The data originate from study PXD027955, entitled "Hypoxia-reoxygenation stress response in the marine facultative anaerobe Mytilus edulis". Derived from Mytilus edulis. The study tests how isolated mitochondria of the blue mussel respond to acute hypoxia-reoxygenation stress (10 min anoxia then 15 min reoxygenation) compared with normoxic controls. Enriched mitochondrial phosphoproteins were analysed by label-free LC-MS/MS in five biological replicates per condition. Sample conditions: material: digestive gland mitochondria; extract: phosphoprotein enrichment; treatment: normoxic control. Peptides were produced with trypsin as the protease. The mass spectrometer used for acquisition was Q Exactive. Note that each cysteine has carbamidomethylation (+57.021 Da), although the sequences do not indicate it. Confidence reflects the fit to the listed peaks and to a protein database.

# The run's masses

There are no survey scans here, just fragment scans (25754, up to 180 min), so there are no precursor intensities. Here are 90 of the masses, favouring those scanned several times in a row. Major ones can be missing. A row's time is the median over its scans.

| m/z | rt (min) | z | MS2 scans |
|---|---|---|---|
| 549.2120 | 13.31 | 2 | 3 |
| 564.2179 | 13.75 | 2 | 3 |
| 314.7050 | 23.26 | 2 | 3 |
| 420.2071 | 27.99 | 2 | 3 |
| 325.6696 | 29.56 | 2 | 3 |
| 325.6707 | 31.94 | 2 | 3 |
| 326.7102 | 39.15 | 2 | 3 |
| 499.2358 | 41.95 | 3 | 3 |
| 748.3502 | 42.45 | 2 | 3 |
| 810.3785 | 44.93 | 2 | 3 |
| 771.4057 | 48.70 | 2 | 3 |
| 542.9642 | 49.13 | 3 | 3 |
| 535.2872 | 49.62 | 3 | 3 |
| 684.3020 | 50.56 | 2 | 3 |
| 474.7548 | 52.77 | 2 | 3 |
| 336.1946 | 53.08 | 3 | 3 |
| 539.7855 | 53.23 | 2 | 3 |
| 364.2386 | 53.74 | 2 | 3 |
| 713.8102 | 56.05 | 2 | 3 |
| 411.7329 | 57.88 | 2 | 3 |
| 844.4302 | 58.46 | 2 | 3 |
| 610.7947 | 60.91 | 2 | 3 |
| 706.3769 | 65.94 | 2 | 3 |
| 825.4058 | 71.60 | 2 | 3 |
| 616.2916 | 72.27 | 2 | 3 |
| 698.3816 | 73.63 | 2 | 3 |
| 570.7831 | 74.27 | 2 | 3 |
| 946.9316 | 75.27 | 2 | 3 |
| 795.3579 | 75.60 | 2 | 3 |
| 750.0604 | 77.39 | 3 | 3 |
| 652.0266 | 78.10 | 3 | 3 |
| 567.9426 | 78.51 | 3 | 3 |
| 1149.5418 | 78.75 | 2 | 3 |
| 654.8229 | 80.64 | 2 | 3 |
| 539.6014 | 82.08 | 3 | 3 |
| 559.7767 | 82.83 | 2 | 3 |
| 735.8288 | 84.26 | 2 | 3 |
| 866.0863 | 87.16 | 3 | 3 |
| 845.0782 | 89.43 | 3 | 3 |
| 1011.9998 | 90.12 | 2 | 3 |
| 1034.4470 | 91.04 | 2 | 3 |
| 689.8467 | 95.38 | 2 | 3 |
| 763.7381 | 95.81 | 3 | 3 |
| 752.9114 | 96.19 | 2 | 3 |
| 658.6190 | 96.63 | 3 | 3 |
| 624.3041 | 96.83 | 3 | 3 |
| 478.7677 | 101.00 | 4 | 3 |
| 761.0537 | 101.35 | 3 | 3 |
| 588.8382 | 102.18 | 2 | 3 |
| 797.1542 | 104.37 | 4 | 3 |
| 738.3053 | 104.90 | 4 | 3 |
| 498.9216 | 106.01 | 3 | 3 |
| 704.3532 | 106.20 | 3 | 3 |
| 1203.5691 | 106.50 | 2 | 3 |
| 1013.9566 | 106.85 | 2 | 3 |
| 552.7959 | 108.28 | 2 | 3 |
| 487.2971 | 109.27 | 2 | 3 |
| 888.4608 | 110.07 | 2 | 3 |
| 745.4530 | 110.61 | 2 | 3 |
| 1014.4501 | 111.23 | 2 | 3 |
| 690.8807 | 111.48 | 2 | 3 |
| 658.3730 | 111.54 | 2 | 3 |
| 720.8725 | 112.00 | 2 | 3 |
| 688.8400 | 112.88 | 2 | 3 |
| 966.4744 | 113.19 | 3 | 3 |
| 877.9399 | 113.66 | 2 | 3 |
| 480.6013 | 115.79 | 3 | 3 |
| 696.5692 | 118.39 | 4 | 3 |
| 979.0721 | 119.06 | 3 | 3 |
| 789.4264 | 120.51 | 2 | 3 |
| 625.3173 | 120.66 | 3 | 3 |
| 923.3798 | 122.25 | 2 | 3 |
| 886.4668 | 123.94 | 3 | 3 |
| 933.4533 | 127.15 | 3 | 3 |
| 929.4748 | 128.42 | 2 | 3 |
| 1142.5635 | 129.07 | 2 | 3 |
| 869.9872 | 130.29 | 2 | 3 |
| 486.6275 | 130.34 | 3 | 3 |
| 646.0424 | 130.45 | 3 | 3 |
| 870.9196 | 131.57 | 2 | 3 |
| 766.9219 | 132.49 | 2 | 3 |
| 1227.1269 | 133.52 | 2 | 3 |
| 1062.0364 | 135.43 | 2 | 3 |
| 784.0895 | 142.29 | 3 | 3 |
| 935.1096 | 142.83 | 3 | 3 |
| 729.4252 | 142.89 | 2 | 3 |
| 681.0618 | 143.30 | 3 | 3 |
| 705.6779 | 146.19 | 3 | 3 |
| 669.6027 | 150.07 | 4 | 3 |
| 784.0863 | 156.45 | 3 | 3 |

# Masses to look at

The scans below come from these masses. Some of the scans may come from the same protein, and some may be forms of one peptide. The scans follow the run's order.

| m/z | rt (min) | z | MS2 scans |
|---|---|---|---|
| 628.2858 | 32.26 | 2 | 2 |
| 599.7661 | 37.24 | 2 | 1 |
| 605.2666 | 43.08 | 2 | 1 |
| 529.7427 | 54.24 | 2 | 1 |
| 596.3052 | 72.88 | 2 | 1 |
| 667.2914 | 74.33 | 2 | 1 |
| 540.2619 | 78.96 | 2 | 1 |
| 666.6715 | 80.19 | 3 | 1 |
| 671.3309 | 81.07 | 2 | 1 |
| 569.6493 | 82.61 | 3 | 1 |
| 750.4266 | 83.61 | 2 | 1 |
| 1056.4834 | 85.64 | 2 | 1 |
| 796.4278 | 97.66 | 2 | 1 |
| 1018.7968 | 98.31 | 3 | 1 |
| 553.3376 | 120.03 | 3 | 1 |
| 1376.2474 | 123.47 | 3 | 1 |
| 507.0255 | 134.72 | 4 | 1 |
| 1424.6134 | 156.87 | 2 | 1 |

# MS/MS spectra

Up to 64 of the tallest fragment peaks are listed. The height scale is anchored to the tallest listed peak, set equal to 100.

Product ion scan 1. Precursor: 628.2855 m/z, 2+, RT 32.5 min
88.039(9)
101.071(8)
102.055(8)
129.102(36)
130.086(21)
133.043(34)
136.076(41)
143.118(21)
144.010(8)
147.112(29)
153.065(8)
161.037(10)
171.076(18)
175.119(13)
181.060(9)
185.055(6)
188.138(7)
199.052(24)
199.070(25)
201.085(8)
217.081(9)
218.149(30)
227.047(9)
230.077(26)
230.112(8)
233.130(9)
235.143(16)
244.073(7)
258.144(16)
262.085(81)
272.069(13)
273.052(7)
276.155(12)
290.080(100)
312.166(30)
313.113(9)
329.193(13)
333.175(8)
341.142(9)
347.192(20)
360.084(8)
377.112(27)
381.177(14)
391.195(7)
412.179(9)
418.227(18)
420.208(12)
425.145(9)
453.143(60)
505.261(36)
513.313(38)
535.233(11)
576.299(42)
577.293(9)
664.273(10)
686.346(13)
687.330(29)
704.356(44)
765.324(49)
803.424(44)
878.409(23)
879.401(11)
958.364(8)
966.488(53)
Hits: unassigned

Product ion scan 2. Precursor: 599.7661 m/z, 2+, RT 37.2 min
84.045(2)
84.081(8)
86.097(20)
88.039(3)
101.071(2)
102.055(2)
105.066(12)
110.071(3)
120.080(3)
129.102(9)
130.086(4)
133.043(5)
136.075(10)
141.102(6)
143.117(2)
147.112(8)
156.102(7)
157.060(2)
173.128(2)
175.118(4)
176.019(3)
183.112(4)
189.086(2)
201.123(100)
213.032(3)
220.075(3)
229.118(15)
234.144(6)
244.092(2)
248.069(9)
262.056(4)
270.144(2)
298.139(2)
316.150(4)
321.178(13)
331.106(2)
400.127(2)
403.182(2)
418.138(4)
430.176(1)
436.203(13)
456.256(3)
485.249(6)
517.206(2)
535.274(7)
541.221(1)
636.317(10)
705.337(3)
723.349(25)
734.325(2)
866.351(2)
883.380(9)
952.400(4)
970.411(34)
Hits:
1. DISCSTVDSSK: confident, 99%
What each peak is:
84.045(2) [unknown]
84.081(8) [immonium K-NH3]
86.097(20) [immonium L/I]
88.039(3) [a1]
101.071(2) [unknown]
102.055(2) [unknown]
105.066(12) [unknown]
110.071(3) [unknown]
120.080(3) [unknown]
129.102(9) [y1-H2O]
130.086(4) [y1-NH3]
133.043(5) [immonium C(cam)]
136.075(10) [unknown]
141.102(6) [unknown]
143.117(2) [unknown]
147.112(8) [y1]
156.102(7) [unknown]
157.060(2) [unknown]
173.128(2) [unknown]
175.118(4) [unknown]
176.019(3) [unknown]
183.112(4) [unknown]
189.086(2) [int(ST)]
201.123(100) [a2]
213.032(3) [unknown]
220.075(3) [int(SC-CO)]
229.118(15) [b2]
234.144(6) [y2]
244.092(2) [unknown]
248.069(9) [int(SC)]
262.056(4) [unknown]
270.144(2) [unknown]
298.139(2) [b3-H2O]
316.150(4) [b3]
321.178(13) [y3]
331.106(2) [unknown]
400.127(2) [unknown]
403.182(2) [int(STVD)]
418.138(4) [unknown]
430.176(1) [unknown]
436.203(13) [y4]
456.256(3) [unknown]
485.249(6) [unknown]
517.206(2) [unknown]
535.274(7) [y5]
541.221(1) [unknown]
636.317(10) [y6]
705.337(3) [y7-H2O]
723.349(25) [y7]
734.325(2) [unknown]
866.351(2) [y8-NH3]
883.380(9) [y8]
952.400(4) [y9-H2O]
970.411(34) [y9]

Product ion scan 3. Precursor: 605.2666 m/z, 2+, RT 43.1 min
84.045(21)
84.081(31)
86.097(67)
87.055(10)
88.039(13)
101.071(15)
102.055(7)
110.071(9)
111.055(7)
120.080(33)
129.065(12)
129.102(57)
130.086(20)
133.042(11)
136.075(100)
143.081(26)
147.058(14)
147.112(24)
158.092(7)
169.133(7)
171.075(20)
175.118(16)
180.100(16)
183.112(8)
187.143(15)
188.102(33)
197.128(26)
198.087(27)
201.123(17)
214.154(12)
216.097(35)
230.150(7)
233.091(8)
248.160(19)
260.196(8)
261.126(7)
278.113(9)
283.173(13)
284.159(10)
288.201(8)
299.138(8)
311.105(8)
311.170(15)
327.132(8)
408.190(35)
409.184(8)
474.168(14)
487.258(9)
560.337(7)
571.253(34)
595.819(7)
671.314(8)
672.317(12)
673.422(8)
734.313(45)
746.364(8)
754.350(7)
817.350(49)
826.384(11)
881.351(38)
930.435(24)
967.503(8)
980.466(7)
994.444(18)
Hits:
1. NTIM(+15.99)YYCTK: confident, 99%
What each peak is:
84.045(21) [unknown]
84.081(31) [immonium K-NH3]
86.097(67) [immonium L/I]
87.055(10) [a1]
88.039(13) [unknown]
101.071(15) [unknown]
102.055(7) [unknown]
110.071(9) [unknown]
111.055(7) [unknown]
120.080(33) [unknown]
129.065(12) [unknown]
129.102(57) [y1-H2O]
130.086(20) [y1-NH3]
133.042(11) [immonium C(cam)]
136.075(100) [immonium Y]
143.081(26) [unknown]
147.058(14) [unknown]
147.112(24) [y1]
158.092(7) [unknown]
169.133(7) [unknown]
171.075(20) [unknown]
175.118(16) [unknown]
180.100(16) [unknown]
183.112(8) [unknown]
187.143(15) [unknown]
188.102(33) [a2]
197.128(26) [unknown]
198.087(27) [b2-H2O]
201.123(17) [unknown]
214.154(12) [unknown]
216.097(35) [b2]
230.150(7) [y2-H2O]
233.091(8) [unknown]
248.160(19) [y2]
260.196(8) [unknown]
261.126(7) [int(IM(+15.99))]
278.113(9) [unknown]
283.173(13) [unknown]
284.159(10) [unknown]
288.201(8) [unknown]
299.138(8) [int(YY-CO)]
311.105(8) [int(M(+15.99)Y)]
311.170(15) [b3-H2O]
327.132(8) [int(YY)]
408.190(35) [y3]
409.184(8) [unknown]
474.168(14) [int(M(+15.99)YY)]
487.258(9) [unknown]
560.337(7) [unknown]
571.253(34) [y4]
595.819(7) [unknown]
671.314(8) [unknown]
672.317(12) [unknown]
673.422(8) [unknown]
734.313(45) [y5]
746.364(8) [unknown]
754.350(7) [unknown]
817.350(49) [y6-CH4SO]
826.384(11) [unknown]
881.351(38) [y6]
930.435(24) [y7-CH4SO]
967.503(8) [unknown]
980.466(7) [unknown]
994.444(18) [unknown]

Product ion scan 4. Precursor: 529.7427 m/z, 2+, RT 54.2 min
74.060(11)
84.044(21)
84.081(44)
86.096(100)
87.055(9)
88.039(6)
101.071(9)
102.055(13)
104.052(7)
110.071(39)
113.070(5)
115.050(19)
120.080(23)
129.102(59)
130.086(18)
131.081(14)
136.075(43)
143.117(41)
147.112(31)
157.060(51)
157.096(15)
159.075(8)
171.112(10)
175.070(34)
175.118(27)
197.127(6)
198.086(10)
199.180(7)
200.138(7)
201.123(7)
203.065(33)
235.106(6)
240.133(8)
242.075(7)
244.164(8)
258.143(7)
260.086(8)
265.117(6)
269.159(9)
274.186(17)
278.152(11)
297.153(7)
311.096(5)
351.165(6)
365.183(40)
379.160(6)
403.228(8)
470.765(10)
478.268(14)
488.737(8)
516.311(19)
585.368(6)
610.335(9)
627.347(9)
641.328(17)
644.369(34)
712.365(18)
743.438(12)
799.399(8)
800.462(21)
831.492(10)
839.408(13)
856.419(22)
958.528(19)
Hits:
1. SDGSAYISMK: confident, 99%
What each peak is:
74.060(11) [unknown]
84.044(21) [unknown]
84.081(44) [immonium K-NH3]
86.096(100) [immonium L/I]
87.055(9) [unknown]
88.039(6) [immonium D]
101.071(9) [unknown]
102.055(13) [unknown]
104.052(7) [immonium M]
110.071(39) [unknown]
113.070(5) [unknown]
115.050(19) [unknown]
120.080(23) [unknown]
129.102(59) [y1-H2O]
130.086(18) [y1-NH3]
131.081(14) [unknown]
136.075(43) [immonium Y]
143.117(41) [unknown]
147.112(31) [y1]
157.060(51) [unknown]
157.096(15) [unknown]
159.075(8) [unknown]
171.112(10) [unknown]
175.070(34) [a2]
175.118(27) [unknown]
197.127(6) [unknown]
198.086(10) [unknown]
199.180(7) [unknown]
200.138(7) [unknown]
201.123(7) [unknown]
203.065(33) [b2]
235.106(6) [unknown]
240.133(8) [unknown]
242.075(7) [b3-H2O]
244.164(8) [unknown]
258.143(7) [unknown]
260.086(8) [b3]
265.117(6) [unknown]
269.159(9) [unknown]
274.186(17) [unknown]
278.152(11) [y2]
297.153(7) [unknown]
311.096(5) [unknown]
351.165(6) [unknown]
365.183(40) [y3]
379.160(6) [int(GSAY)]
403.228(8) [unknown]
470.765(10) [unknown]
478.268(14) [y4]
488.737(8) [unknown]
516.311(19) [unknown]
585.368(6) [unknown]
610.335(9) [unknown]
627.347(9) [unknown]
641.328(17) [y5]
644.369(34) [unknown]
712.365(18) [y6]
743.438(12) [unknown]
799.399(8) [y7]
800.462(21) [unknown]
831.492(10) [unknown]
839.408(13) [unknown]
856.419(22) [y8]
958.528(19) [unknown]

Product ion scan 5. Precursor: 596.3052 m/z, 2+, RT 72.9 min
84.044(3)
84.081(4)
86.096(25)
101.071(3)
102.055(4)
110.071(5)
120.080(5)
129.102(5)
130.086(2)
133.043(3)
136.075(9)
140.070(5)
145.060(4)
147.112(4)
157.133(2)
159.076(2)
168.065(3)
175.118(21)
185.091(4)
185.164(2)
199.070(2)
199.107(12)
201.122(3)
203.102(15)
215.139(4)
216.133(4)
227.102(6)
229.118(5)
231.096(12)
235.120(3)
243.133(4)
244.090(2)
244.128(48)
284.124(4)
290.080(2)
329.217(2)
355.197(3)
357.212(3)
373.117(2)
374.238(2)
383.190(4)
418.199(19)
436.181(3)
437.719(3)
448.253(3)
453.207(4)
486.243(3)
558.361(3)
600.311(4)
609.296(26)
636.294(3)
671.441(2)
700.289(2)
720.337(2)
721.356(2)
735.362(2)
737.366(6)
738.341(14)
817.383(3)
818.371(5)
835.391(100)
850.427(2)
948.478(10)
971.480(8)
Hits: unassigned

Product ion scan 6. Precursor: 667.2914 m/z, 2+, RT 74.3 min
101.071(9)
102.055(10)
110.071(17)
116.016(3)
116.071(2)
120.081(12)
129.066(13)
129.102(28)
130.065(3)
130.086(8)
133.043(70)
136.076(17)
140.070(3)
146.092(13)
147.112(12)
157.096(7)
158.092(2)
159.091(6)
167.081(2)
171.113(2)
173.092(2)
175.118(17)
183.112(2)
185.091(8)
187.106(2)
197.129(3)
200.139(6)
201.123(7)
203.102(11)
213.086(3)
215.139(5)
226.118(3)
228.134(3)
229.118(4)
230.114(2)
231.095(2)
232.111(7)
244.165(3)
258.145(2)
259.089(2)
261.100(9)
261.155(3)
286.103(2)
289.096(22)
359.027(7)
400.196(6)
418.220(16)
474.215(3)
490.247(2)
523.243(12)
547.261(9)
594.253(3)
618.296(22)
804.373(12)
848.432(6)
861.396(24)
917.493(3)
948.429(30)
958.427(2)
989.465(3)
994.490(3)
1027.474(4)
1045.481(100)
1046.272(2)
Hits:
1. AGCPSGWAEGWR: confident, 99%
What each peak is:
101.071(9) [a2]
102.055(10) [immonium E]
110.071(17) [unknown]
116.016(3) [unknown]
116.071(2) [unknown]
120.081(12) [unknown]
129.066(13) [b2]
129.102(28) [unknown]
130.065(3) [unknown]
130.086(8) [unknown]
133.043(70) [immonium C(cam)]
136.076(17) [unknown]
140.070(3) [unknown]
146.092(13) [unknown]
147.112(12) [unknown]
157.096(7) [int(PS-CO)]
158.092(2) [y1-NH3]
159.091(6) [immonium W]
167.081(2) [int(PS-H2O)]
171.113(2) [unknown]
173.092(2) [unknown]
175.118(17) [y1]
183.112(2) [unknown]
185.091(8) [int(PS)]
187.106(2) [unknown]
197.129(3) [unknown]
200.139(6) [unknown]
201.123(7) [unknown]
203.102(11) [unknown]
213.086(3) [unknown]
215.139(5) [unknown]
226.118(3) [unknown]
228.134(3) [unknown]
229.118(4) [unknown]
230.114(2) [unknown]
231.095(2) [unknown]
232.111(7) [unknown]
244.165(3) [unknown]
258.145(2) [unknown]
259.089(2) [unknown]
261.100(9) [a3]
261.155(3) [unknown]
286.103(2) [unknown]
289.096(22) [b3]
359.027(7) [unknown]
400.196(6) [unknown]
418.220(16) [y3]
474.215(3) [unknown]
490.247(2) [unknown]
523.243(12) [y9^2]
547.261(9) [y4]
594.253(3) [y10-H2O^2]
618.296(22) [y5]
804.373(12) [y6]
848.432(6) [unknown]
861.396(24) [y7]
917.493(3) [unknown]
948.429(30) [y8]
958.427(2) [unknown]
989.465(3) [unknown]
994.490(3) [unknown]
1027.474(4) [y9-H2O]
1045.481(100) [y9]
1046.272(2) [unknown]

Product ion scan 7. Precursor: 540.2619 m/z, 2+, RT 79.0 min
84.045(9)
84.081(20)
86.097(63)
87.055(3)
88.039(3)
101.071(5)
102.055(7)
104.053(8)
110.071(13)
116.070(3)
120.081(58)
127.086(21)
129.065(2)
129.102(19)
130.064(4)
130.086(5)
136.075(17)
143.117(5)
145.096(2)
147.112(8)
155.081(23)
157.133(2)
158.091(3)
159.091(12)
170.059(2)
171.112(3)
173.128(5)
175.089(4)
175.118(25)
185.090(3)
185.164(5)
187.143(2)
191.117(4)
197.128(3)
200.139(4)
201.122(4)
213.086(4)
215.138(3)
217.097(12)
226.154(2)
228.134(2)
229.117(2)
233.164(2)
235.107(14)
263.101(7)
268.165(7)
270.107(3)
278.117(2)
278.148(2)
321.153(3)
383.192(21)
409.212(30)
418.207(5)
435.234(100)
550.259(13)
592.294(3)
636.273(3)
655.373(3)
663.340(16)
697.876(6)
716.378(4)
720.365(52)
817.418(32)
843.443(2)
Hits:
1. FDPGLDPYR: confident, 99%
What each peak is:
84.045(9) [unknown]
84.081(20) [unknown]
86.097(63) [immonium L/I]
87.055(3) [unknown]
88.039(3) [immonium D]
101.071(5) [unknown]
102.055(7) [unknown]
104.053(8) [unknown]
110.071(13) [unknown]
116.070(3) [unknown]
120.081(58) [immonium F]
127.086(21) [int(PG-CO)]
129.065(2) [unknown]
129.102(19) [unknown]
130.064(4) [unknown]
130.086(5) [unknown]
136.075(17) [immonium Y]
143.117(5) [int(GL-CO)]
145.096(2) [unknown]
147.112(8) [unknown]
155.081(23) [int(PG)]
157.133(2) [unknown]
158.091(3) [y1-NH3]
159.091(12) [unknown]
170.059(2) [unknown]
171.112(3) [int(GL)]
173.128(5) [unknown]
175.089(4) [unknown]
175.118(25) [y1]
185.090(3) [int(DP-CO)]
185.164(5) [unknown]
187.143(2) [unknown]
191.117(4) [unknown]
197.128(3) [unknown]
200.139(4) [unknown]
201.122(4) [int(LD-CO)]
213.086(4) [int(DP)]
215.138(3) [unknown]
217.097(12) [unknown]
226.154(2) [unknown]
228.134(2) [unknown]
229.117(2) [int(LD)]
233.164(2) [unknown]
235.107(14) [a2]
263.101(7) [b2]
268.165(7) [int(PGL)]
270.107(3) [int(DPG)]
278.117(2) [unknown]
278.148(2) [unknown]
321.153(3) [y2-NH3]
383.192(21) [int(DPGL)]
409.212(30) [y7^2]
418.207(5) [y3-NH3]
435.234(100) [y3]
550.259(13) [y4]
592.294(3) [unknown]
636.273(3) [unknown]
655.373(3) [unknown]
663.340(16) [y5]
697.876(6) [unknown]
716.378(4) [unknown]
720.365(52) [y6]
817.418(32) [y7]
843.443(2) [unknown]

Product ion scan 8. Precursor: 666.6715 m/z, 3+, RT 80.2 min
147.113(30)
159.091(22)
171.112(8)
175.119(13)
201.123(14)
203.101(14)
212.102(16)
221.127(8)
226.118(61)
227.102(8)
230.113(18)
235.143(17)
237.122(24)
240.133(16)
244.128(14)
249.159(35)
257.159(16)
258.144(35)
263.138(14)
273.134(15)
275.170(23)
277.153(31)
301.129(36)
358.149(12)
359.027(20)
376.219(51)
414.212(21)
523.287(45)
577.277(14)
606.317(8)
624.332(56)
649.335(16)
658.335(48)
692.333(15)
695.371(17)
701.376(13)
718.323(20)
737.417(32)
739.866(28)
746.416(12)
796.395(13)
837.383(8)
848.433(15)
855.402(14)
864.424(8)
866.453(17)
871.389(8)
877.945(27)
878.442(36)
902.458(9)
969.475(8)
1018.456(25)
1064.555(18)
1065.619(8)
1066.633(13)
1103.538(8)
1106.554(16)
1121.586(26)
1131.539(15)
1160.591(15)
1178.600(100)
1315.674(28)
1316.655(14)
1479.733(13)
Hits:
1. GSVYIYHGGPTELTFTQK: confident, 99%
What each peak is:
147.113(30) [y1]
159.091(22) [unknown]
171.112(8) [unknown]
175.119(13) [unknown]
201.123(14) [unknown]
203.101(14) [unknown]
212.102(16) [int(GGP)]
221.127(8) [unknown]
226.118(61) [b3-H2O]
227.102(8) [unknown]
230.113(18) [int(TQ)]
235.143(17) [int(VY-CO)]
237.122(24) [unknown]
240.133(16) [unknown]
244.128(14) [b3]
249.159(35) [int(YI-CO)]
257.159(16) [y2-H2O]
258.144(35) [y2-NH3]
263.138(14) [int(VY)]
273.134(15) [int(YH-CO)]
275.170(23) [y2]
277.153(31) [int(YI)]
301.129(36) [int(YH)]
358.149(12) [int(YHG)]
359.027(20) [unknown]
376.219(51) [y3]
414.212(21) [int(IYH)]
523.287(45) [y4]
577.277(14) [int(YIYH)]
606.317(8) [y5-H2O]
624.332(56) [y5]
649.335(16) [y12-H2O^2]
658.335(48) [y12^2]
692.333(15) [unknown]
695.371(17) [unknown]
701.376(13) [unknown]
718.323(20) [unknown]
737.417(32) [y6]
739.866(28) [y13^2]
746.416(12) [unknown]
796.395(13) [y14^2]
837.383(8) [unknown]
848.433(15) [unknown]
855.402(14) [unknown]
864.424(8) [unknown]
866.453(17) [y7]
871.389(8) [unknown]
877.945(27) [y15^2]
878.442(36) [y15^2+i]
902.458(9) [unknown]
969.475(8) [unknown]
1018.456(25) [unknown]
1064.555(18) [y9]
1065.619(8) [unknown]
1066.633(13) [unknown]
1103.538(8) [unknown]
1106.554(16) [unknown]
1121.586(26) [y10]
1131.539(15) [unknown]
1160.591(15) [y11-H2O]
1178.600(100) [y11]
1315.674(28) [y12]
1316.655(14) [unknown]
1479.733(13) [unknown]

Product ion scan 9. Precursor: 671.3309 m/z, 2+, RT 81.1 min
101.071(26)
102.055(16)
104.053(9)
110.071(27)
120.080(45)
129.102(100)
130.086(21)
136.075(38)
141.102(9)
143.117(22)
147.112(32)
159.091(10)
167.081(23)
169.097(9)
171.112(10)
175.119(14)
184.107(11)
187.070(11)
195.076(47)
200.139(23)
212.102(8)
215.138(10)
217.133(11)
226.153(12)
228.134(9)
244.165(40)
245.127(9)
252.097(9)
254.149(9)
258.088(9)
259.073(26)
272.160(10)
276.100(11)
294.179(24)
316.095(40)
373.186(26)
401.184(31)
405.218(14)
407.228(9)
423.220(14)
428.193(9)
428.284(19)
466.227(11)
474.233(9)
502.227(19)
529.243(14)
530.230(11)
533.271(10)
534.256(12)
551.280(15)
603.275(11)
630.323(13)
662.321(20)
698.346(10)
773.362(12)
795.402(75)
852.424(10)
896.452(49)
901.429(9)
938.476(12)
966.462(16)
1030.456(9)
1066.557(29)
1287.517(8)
Hits:
1. QM(+15.99)GITPFQEFK: confident, 99%
What each peak is:
101.071(26) [a1]
102.055(16) [immonium E]
104.053(9) [immonium M]
110.071(27) [unknown]
120.080(45) [immonium F]
129.102(100) [y1-H2O]
130.086(21) [y1-NH3]
136.075(38) [unknown]
141.102(9) [unknown]
143.117(22) [int(GI-CO)]
147.112(32) [y1]
159.091(10) [unknown]
167.081(23) [unknown]
169.097(9) [unknown]
171.112(10) [int(GI)]
175.119(14) [unknown]
184.107(11) [unknown]
187.070(11) [unknown]
195.076(47) [unknown]
200.139(23) [unknown]
212.102(8) [b2-CH4SO]
215.138(10) [int(IT)]
217.133(11) [int(PF-CO)]
226.153(12) [unknown]
228.134(9) [unknown]
244.165(40) [unknown]
245.127(9) [int(PF)]
252.097(9) [unknown]
254.149(9) [int(GIT-H2O)]
258.088(9) [b2-H2O]
259.073(26) [b2-NH3]
272.160(10) [int(GIT)]
276.100(11) [b2]
294.179(24) [y2]
316.095(40) [b3-NH3]
373.186(26) [int(PFQ)]
401.184(31) [unknown]
405.218(14) [y3-H2O]
407.228(9) [unknown]
423.220(14) [y3]
428.193(9) [b4-H2O]
428.284(19) [unknown]
466.227(11) [unknown]
474.233(9) [int(TPFQ)]
502.227(19) [int(PFQE)]
529.243(14) [b5-H2O]
530.230(11) [b5-NH3]
533.271(10) [y4-H2O]
534.256(12) [y4-NH3]
551.280(15) [y4]
603.275(11) [unknown]
630.323(13) [unknown]
662.321(20) [prec-H2O^2]
698.346(10) [y5]
773.362(12) [b7-H2O]
795.402(75) [y6]
852.424(10) [unknown]
896.452(49) [y7]
901.429(9) [b8-H2O]
938.476(12) [unknown]
966.462(16) [unknown]
1030.456(9) [b9-H2O]
1066.557(29) [y9]
1287.517(8) [unknown]

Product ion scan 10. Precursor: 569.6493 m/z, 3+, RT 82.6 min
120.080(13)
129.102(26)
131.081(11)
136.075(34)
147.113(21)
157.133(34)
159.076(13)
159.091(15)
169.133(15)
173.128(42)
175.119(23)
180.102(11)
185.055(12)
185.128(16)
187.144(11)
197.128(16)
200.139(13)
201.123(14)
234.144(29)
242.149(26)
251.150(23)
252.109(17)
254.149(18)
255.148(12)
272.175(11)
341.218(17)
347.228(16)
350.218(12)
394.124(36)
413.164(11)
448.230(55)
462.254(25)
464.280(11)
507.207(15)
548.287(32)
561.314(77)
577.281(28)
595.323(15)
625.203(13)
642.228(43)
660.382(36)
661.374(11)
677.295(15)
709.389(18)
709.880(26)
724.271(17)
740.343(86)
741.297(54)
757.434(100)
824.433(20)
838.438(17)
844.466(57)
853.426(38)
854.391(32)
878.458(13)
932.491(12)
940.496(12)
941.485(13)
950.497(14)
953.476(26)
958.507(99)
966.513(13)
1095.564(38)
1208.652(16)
Hits:
1. GTIQVLHNSPVISWR: confident, 99%
What each peak is:
120.080(13) [unknown]
129.102(26) [unknown]
131.081(11) [a2]
136.075(34) [unknown]
147.113(21) [unknown]
157.133(34) [unknown]
159.076(13) [b2]
159.091(15) [immonium W]
169.133(15) [int(PV-CO)]
173.128(42) [int(IS-CO)]
175.119(23) [y1]
180.102(11) [unknown]
185.055(12) [unknown]
185.128(16) [unknown]
187.144(11) [unknown]
197.128(16) [int(PV)]
200.139(13) [unknown]
201.123(14) [int(IS)]
234.144(29) [unknown]
242.149(26) [int(IQ)]
251.150(23) [int(LH)]
252.109(17) [int(HN)]
254.149(18) [b3-H2O]
255.148(12) [unknown]
272.175(11) [unknown]
341.218(17) [int(IQV)]
347.228(16) [unknown]
350.218(12) [int(VLH)]
394.124(36) [unknown]
413.164(11) [unknown]
448.230(55) [y3]
462.254(25) [unknown]
464.280(11) [unknown]
507.207(15) [unknown]
548.287(32) [y9^2]
561.314(77) [y4]
577.281(28) [unknown]
595.323(15) [unknown]
625.203(13) [unknown]
642.228(43) [unknown]
660.382(36) [y5]
661.374(11) [unknown]
677.295(15) [unknown]
709.389(18) [y12-H2O^2]
709.880(26) [y12-NH3^2]
724.271(17) [unknown]
740.343(86) [unknown]
741.297(54) [unknown]
757.434(100) [y6]
824.433(20) [unknown]
838.438(17) [unknown]
844.466(57) [y7]
853.426(38) [unknown]
854.391(32) [unknown]
878.458(13) [unknown]
932.491(12) [b9-H2O]
940.496(12) [y8-H2O]
941.485(13) [y8-NH3]
950.497(14) [b9]
953.476(26) [unknown]
958.507(99) [y8]
966.513(13) [unknown]
1095.564(38) [y9]
1208.652(16) [y10]
Likely co-fragmented peptide: DNGM(+15.99)HAVIIYDDLSK, 3+, precursor 569.61. Ions: y1 147.113, y2 234.144, y3 347.228, y4 462.254, y5 577.281, b6 642.228, y6 740.343, b7 741.297, y7 853.426, y8 966.513

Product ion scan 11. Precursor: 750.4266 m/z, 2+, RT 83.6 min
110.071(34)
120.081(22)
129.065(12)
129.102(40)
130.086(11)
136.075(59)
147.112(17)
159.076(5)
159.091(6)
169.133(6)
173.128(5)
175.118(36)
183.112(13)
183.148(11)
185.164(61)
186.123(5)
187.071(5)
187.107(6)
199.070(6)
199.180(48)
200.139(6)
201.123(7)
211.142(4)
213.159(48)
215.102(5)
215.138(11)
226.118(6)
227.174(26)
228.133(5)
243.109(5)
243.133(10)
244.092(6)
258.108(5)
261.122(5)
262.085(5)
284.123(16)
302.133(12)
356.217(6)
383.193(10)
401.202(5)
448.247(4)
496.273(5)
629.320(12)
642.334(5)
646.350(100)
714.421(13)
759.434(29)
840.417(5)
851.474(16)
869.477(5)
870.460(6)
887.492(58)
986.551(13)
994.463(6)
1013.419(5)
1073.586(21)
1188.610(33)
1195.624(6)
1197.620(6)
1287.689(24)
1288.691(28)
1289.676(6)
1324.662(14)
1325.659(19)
Hits:
1. VIVDSVQIPTSSVR: confident, 99%
What each peak is:
110.071(34) [unknown]
120.081(22) [unknown]
129.065(12) [unknown]
129.102(40) [unknown]
130.086(11) [unknown]
136.075(59) [unknown]
147.112(17) [unknown]
159.076(5) [unknown]
159.091(6) [unknown]
169.133(6) [unknown]
173.128(5) [unknown]
175.118(36) [y1]
183.112(13) [unknown]
183.148(11) [int(IP-CO)]
185.164(61) [a2]
186.123(5) [unknown]
187.071(5) [unknown]
187.107(6) [int(SV)]
199.070(6) [unknown]
199.180(48) [unknown]
200.139(6) [int(VQ-CO)]
201.123(7) [unknown]
211.142(4) [int(IP)]
213.159(48) [b2]
215.102(5) [int(VD)]
215.138(11) [unknown]
226.118(6) [unknown]
227.174(26) [unknown]
228.133(5) [int(VQ)]
243.109(5) [unknown]
243.133(10) [unknown]
244.092(6) [unknown]
258.108(5) [unknown]
261.122(5) [unknown]
262.085(5) [unknown]
284.123(16) [int(VDS-H2O)]
302.133(12) [int(VDS)]
356.217(6) [unknown]
383.193(10) [unknown]
401.202(5) [int(VDSV)]
448.247(4) [y4]
496.273(5) [b5-H2O]
629.320(12) [y6-NH3]
642.334(5) [unknown]
646.350(100) [y6]
714.421(13) [unknown]
759.434(29) [y7]
840.417(5) [unknown]
851.474(16) [unknown]
869.477(5) [y8-H2O]
870.460(6) [y8-NH3]
887.492(58) [y8]
986.551(13) [y9]
994.463(6) [unknown]
1013.419(5) [unknown]
1073.586(21) [y10]
1188.610(33) [y11]
1195.624(6) [unknown]
1197.620(6) [unknown]
1287.689(24) [y12]
1288.691(28) [y12+i]
1289.676(6) [unknown]
1324.662(14) [unknown]
1325.659(19) [unknown]

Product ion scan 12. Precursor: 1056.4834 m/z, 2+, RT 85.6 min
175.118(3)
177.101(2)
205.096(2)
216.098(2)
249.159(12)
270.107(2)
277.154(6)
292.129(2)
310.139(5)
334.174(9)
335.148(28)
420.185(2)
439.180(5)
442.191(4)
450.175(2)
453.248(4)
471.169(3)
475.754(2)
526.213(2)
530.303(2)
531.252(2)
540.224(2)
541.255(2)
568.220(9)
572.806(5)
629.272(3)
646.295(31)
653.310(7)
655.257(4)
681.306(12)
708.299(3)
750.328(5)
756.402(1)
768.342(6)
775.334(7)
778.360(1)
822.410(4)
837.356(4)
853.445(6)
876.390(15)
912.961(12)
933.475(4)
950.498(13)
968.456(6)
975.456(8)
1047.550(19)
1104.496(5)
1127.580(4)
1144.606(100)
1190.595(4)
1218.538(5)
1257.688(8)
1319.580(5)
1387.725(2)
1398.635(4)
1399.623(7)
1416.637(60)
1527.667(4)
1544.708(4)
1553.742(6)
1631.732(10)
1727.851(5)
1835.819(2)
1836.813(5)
Hits:
1. YIGFSQPTNEVTEPVDCR: confident, 99%
What each peak is:
175.118(3) [y1]
177.101(2) [int(GF-CO)]
205.096(2) [int(GF)]
216.098(2) [int(SQ)]
249.159(12) [a2]
270.107(2) [unknown]
277.154(6) [b2]
292.129(2) [int(GFS)]
310.139(5) [unknown]
334.174(9) [b3]
335.148(28) [y2]
420.185(2) [int(GFSQ)]
439.180(5) [unknown]
442.191(4) [int(PTNE)]
450.175(2) [y3]
453.248(4) [unknown]
471.169(3) [unknown]
475.754(2) [unknown]
526.213(2) [unknown]
530.303(2) [unknown]
531.252(2) [unknown]
540.224(2) [unknown]
541.255(2) [unknown]
568.220(9) [unknown]
572.806(5) [unknown]
629.272(3) [y5-NH3]
646.295(31) [y5]
653.310(7) [unknown]
655.257(4) [unknown]
681.306(12) [unknown]
708.299(3) [unknown]
750.328(5) [unknown]
756.402(1) [unknown]
768.342(6) [unknown]
775.334(7) [y6]
778.360(1) [unknown]
822.410(4) [unknown]
837.356(4) [unknown]
853.445(6) [unknown]
876.390(15) [y7]
912.961(12) [unknown]
933.475(4) [unknown]
950.498(13) [unknown]
968.456(6) [unknown]
975.456(8) [y8]
1047.550(19) [unknown]
1104.496(5) [y9]
1127.580(4) [unknown]
1144.606(100) [unknown]
1190.595(4) [unknown]
1218.538(5) [y10]
1257.688(8) [unknown]
1319.580(5) [y11]
1387.725(2) [unknown]
1398.635(4) [y12-H2O]
1399.623(7) [y12-NH3]
1416.637(60) [y12]
1527.667(4) [y13-NH3]
1544.708(4) [y13]
1553.742(6) [unknown]
1631.732(10) [y14]
1727.851(5) [unknown]
1835.819(2) [y16]
1836.813(5) [unknown]
Likely co-fragmented peptide: TVSPPDEELPPPPPELQNR, 2+, precursor 1056.54. Ions: y4 530.303, y6 756.402, y7 853.445, y8 950.498, b9 968.456, y9 1047.550, y10 1144.606, y11 1257.688, y15 1727.851

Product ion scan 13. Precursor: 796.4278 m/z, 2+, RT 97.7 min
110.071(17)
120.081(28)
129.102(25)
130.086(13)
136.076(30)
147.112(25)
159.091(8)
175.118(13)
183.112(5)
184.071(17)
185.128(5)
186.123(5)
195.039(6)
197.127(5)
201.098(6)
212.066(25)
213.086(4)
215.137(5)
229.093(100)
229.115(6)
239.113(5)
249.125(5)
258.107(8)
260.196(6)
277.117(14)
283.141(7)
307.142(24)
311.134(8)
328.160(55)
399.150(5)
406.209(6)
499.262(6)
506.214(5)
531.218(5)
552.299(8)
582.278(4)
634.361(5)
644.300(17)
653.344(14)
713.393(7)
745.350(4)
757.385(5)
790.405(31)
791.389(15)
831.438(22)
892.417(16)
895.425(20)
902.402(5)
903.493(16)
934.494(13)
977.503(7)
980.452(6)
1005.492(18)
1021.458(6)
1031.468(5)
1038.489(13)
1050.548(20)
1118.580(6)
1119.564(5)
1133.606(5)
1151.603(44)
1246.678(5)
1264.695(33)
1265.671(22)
Hits:
1. NNVLTFIHTYEIK: confident, 99%
What each peak is:
110.071(17) [immonium H]
120.081(28) [immonium F]
129.102(25) [y1-H2O]
130.086(13) [y1-NH3]
136.076(30) [immonium Y]
147.112(25) [y1]
159.091(8) [unknown]
175.118(13) [unknown]
183.112(5) [unknown]
184.071(17) [unknown]
185.128(5) [unknown]
186.123(5) [unknown]
195.039(6) [unknown]
197.127(5) [int(LT-H2O)]
201.098(6) [a2]
212.066(25) [b2-NH3]
213.086(4) [unknown]
215.137(5) [int(LT)]
229.093(100) [b2]
229.115(6) [unknown]
239.113(5) [int(HT)]
249.125(5) [unknown]
258.107(8) [unknown]
260.196(6) [y2]
277.117(14) [unknown]
283.141(7) [unknown]
307.142(24) [unknown]
311.134(8) [b3-NH3]
328.160(55) [b3]
399.150(5) [unknown]
406.209(6) [unknown]
499.262(6) [int(TFIH)]
506.214(5) [unknown]
531.218(5) [int(HTYE)]
552.299(8) [y4]
582.278(4) [unknown]
634.361(5) [unknown]
644.300(17) [unknown]
653.344(14) [y5]
713.393(7) [unknown]
745.350(4) [unknown]
757.385(5) [unknown]
790.405(31) [y6]
791.389(15) [unknown]
831.438(22) [unknown]
892.417(16) [unknown]
895.425(20) [unknown]
902.402(5) [unknown]
903.493(16) [y7]
934.494(13) [unknown]
977.503(7) [unknown]
980.452(6) [unknown]
1005.492(18) [unknown]
1021.458(6) [unknown]
1031.468(5) [unknown]
1038.489(13) [unknown]
1050.548(20) [y8]
1118.580(6) [unknown]
1119.564(5) [unknown]
1133.606(5) [y9-H2O]
1151.603(44) [y9]
1246.678(5) [y10-H2O]
1264.695(33) [y10]
1265.671(22) [unknown]

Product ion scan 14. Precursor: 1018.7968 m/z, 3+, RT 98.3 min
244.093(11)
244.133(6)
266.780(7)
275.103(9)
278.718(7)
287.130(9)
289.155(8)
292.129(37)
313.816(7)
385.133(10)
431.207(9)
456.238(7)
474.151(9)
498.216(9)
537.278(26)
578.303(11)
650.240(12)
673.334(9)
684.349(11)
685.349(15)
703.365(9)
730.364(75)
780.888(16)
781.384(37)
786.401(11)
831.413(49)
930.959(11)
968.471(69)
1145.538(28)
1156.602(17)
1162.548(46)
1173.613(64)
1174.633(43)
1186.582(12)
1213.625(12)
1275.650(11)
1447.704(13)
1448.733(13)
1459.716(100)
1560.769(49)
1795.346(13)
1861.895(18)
Hits:
1. YQDNEDSNNINSVTPSIGHHFFGTFGR via the M+1 peak: possible, 50%
2. YQDNEDSN(+0.98)NINSVTPSIGHHFFGTFGR: unlikely, 15%
3. YQDNEDSNNIN(+0.98)SVTPSIGHHFFGTFGR: unlikely, 15%
4. YQDNEDSNN(+0.98)INSVTPSIGHHFFGTFGR: unlikely, 10%
What each peak is (first sequence):
244.093(11) [int(QD)]
244.133(6) [unknown]
266.780(7) [unknown]
275.103(9) [b2-NH3]
278.718(7) [unknown]
287.130(9) [unknown]
289.155(8) [unknown]
292.129(37) [b2]
313.816(7) [unknown]
385.133(10) [unknown]
431.207(9) [unknown]
456.238(7) [unknown]
474.151(9) [unknown]
498.216(9) [unknown]
537.278(26) [y5]
578.303(11) [unknown]
650.240(12) [b5]
673.334(9) [unknown]
684.349(11) [y6]
685.349(15) [y6+i]
703.365(9) [unknown]
730.364(75) [y13^2]
780.888(16) [y14^2]
781.384(37) [y14^2+i]
786.401(11) [unknown]
831.413(49) [y7]
930.959(11) [y17^2]
968.471(69) [y8]
1145.538(28) [unknown]
1156.602(17) [unknown]
1162.548(46) [y10]
1173.613(64) [unknown]
1174.633(43) [unknown]
1186.582(12) [unknown]
1213.625(12) [unknown]
1275.650(11) [unknown]
1447.704(13) [unknown]
1448.733(13) [unknown]
1459.716(100) [y13]
1560.769(49) [y14]
1795.346(13) [unknown]
1861.895(18) [unknown]

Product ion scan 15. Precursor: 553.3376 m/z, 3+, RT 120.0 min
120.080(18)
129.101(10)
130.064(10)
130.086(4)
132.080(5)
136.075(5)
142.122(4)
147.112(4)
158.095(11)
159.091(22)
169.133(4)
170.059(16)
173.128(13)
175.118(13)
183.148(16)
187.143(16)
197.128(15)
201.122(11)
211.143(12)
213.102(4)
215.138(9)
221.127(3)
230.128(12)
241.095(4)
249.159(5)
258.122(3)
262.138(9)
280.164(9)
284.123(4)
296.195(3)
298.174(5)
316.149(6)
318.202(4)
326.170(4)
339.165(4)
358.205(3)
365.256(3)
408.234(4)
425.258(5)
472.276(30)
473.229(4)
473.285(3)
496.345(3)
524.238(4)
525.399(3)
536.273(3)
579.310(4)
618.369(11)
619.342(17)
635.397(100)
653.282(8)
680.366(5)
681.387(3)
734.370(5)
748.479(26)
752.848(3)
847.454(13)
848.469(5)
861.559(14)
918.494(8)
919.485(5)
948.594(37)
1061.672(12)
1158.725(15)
Hits:
1. ITVDAPLSIIPLHLR: confident, 99%
What each peak is:
120.080(18) [unknown]
129.101(10) [unknown]
130.064(10) [unknown]
130.086(4) [unknown]
132.080(5) [unknown]
136.075(5) [unknown]
142.122(4) [unknown]
147.112(4) [unknown]
158.095(11) [y1-NH3]
159.091(22) [unknown]
169.133(4) [unknown]
170.059(16) [unknown]
173.128(13) [int(TV-CO)]
175.118(13) [y1]
183.148(16) [int(PL-CO)]
187.143(16) [a2]
197.128(15) [b2-H2O]
201.122(11) [int(TV)]
211.143(12) [int(PL)]
213.102(4) [unknown]
215.138(9) [b2]
221.127(3) [unknown]
230.128(12) [unknown]
241.095(4) [unknown]
249.159(5) [unknown]
258.122(3) [unknown]
262.138(9) [unknown]
280.164(9) [int(PLS-H2O)]
284.123(4) [int(DAP)]
296.195(3) [b3-H2O]
298.174(5) [int(PLS)]
316.149(6) [int(TVD)]
318.202(4) [y5^2]
326.170(4) [unknown]
339.165(4) [unknown]
358.205(3) [unknown]
365.256(3) [unknown]
408.234(4) [y3-NH3]
425.258(5) [y3]
472.276(30) [unknown]
473.229(4) [unknown]
473.285(3) [unknown]
496.345(3) [unknown]
524.238(4) [unknown]
525.399(3) [unknown]
536.273(3) [unknown]
579.310(4) [b6-H2O]
618.369(11) [y5-NH3]
619.342(17) [unknown]
635.397(100) [y5]
653.282(8) [unknown]
680.366(5) [unknown]
681.387(3) [unknown]
734.370(5) [unknown]
748.479(26) [y6]
752.848(3) [unknown]
847.454(13) [unknown]
848.469(5) [unknown]
861.559(14) [y7]
918.494(8) [unknown]
919.485(5) [unknown]
948.594(37) [y8]
1061.672(12) [y9]
1158.725(15) [y10]
Likely co-fragmented peptide: WALDFPLDK, 2+, precursor 552.79. Ions: y1 147.112, b2 258.122, y2 262.138, y4 472.276, y5 619.342, y6 734.370, y7 847.454, y8 918.494

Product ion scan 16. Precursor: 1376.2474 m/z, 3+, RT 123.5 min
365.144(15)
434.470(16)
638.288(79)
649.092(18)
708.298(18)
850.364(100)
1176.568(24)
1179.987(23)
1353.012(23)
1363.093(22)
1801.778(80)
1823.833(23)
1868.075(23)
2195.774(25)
Hits:
1. YGGSCPSGFSTGFIYWDDEDNANANSHGGVLPDGEYNR via the M+1 peak: possible, 45%
What each peak is:
365.144(15) [b4]
434.470(16) [unknown]
638.288(79) [y5]
649.092(18) [unknown]
708.298(18) [unknown]
850.364(100) [y7]
1176.568(24) [y11]
1179.987(23) [y22^2]
1353.012(23) [unknown]
1363.093(22) [unknown]
1801.778(80) [unknown]
1823.833(23) [unknown]
1868.075(23) [unknown]
2195.774(25) [unknown]

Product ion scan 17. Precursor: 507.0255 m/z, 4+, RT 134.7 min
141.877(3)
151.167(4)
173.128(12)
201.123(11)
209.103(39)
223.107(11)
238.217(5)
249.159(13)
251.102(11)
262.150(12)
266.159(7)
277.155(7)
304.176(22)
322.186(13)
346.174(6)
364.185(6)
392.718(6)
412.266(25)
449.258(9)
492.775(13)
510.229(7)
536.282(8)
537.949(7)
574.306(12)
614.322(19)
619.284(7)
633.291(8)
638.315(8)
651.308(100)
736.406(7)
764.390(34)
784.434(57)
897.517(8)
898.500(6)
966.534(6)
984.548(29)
Hits:
1. HALVDDILYSLGLSDHKK via the M+1 peak: confident, 99%
What each peak is:
141.877(3) [unknown]
151.167(4) [unknown]
173.128(12) [int(SL-CO)]
201.123(11) [int(SL)]
209.103(39) [b2]
223.107(11) [int(YS-CO)]
238.217(5) [unknown]
249.159(13) [int(LY-CO)]
251.102(11) [int(YS)]
262.150(12) [y7^3]
266.159(7) [int(HK)]
277.155(7) [int(LY)]
304.176(22) [b3-H2O]
322.186(13) [b3]
346.174(6) [int(LYS-H2O)]
364.185(6) [int(LYS)]
392.718(6) [y7^2]
412.266(25) [y3]
449.258(9) [y8^2]
492.775(13) [y9^2]
510.229(7) [unknown]
536.282(8) [b5]
537.949(7) [unknown]
574.306(12) [y10^2]
614.322(19) [y5]
619.284(7) [unknown]
633.291(8) [b6-H2O]
638.315(8) [unknown]
651.308(100) [b6]
736.406(7) [unknown]
764.390(34) [b7]
784.434(57) [y7]
897.517(8) [y8]
898.500(6) [unknown]
966.534(6) [y9-H2O]
984.548(29) [y9]

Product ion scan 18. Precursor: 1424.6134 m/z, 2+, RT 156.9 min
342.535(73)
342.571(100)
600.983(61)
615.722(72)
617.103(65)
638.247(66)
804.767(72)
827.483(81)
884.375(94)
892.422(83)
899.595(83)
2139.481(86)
Hits: no confident match

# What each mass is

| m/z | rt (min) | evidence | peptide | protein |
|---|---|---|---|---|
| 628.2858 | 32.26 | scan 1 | unknown | - |
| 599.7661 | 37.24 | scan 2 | DISCSTVDSSK | Integrin alpha second immunoglobulin-like domain-containing protein (A0A8S3UYC4) |
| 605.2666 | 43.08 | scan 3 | NTIM(+15.99)YYCTK | Apextrin C-terminal domain-containing protein (A0A8S3S184) |
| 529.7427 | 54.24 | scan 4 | SDGSAYISMK | Apextrin C-terminal domain-containing protein (A0A8S3S184) |
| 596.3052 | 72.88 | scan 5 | unknown | - |
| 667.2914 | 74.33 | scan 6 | AGCPSGWAEGWR | Apextrin C-terminal domain-containing protein (A0A8S3S184) |
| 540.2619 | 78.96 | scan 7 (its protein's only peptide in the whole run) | FDPGLDPYR | Uncharacterized protein (A0A8S3QJ12) (rests on one peptide) |
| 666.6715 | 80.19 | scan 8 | GSVYIYHGGPTELTFTQK | Integrin alpha second immunoglobulin-like domain-containing protein (A0A8S3UYC4) |
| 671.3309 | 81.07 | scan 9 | QM(+15.99)GITPFQEFK | Tumor protein D54 (A0A8S3TTF4) |
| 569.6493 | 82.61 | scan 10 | GTIQVLHNSPVISWR | Integrin alpha second immunoglobulin-like domain-containing protein (A0A8S3UYC4) |
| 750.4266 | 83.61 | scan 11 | VIVDSVQIPTSSVR | MGAM (A0A8S3V2B5) |
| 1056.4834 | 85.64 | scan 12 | YIGFSQPTNEVTEPVDCR | Integrin alpha second immunoglobulin-like domain-containing protein (A0A8S3UYC4) |
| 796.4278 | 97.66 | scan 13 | NNVLTFIHTYEIK | Integrin alpha second immunoglobulin-like domain-containing protein (A0A8S3UYC4) |
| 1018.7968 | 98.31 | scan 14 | YQDNEDSNNINSVTPSIGHHFFGTFGR via the M+1 peak (uncertain) | Apextrin C-terminal domain-containing protein (A0A8S3S184) |
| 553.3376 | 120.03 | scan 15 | ITVDAPLSIIPLHLR | MGAM (A0A8S3V2B5) |
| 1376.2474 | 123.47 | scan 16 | YGGSCPSGFSTGFIYWDDEDNANANSHGGVLPDGEYNR via the M+1 peak (only a guess) | Apextrin C-terminal domain-containing protein (A0A8S3S184), if the peptide is right |
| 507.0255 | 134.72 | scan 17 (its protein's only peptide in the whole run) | HALVDDILYSLGLSDHKK via the M+1 peak | ABCG1 (A0A8S3RJC9) (rests on one peptide) |
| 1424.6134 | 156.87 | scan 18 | unknown | - |

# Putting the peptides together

- Scans 2, 8, 10, 12 and 13: 5 peptides of Integrin alpha second immunoglobulin-like domain-containing protein (MEDL_62711, A0A8S3UYC4). These scans cover residues 974-991, 1255-1272, 1374-1386, 1416-1430 and 1495-1505 of its 2659 residues.
- Scans 3, 4, 6 and 14: 4 peptides of Apextrin C-terminal domain-containing protein (MEDL_28642, A0A8S3S184). These scans cover residues 43-69, 296-307, 335-343 and 409-418 of its 479 residues. Scan 16 may belong here too.
- Scans 11 and 15: 2 peptides of MGAM (MEDL_63474, A0A8S3V2B5). These scans cover residues 843-857 and 956-969 of its 995 residues.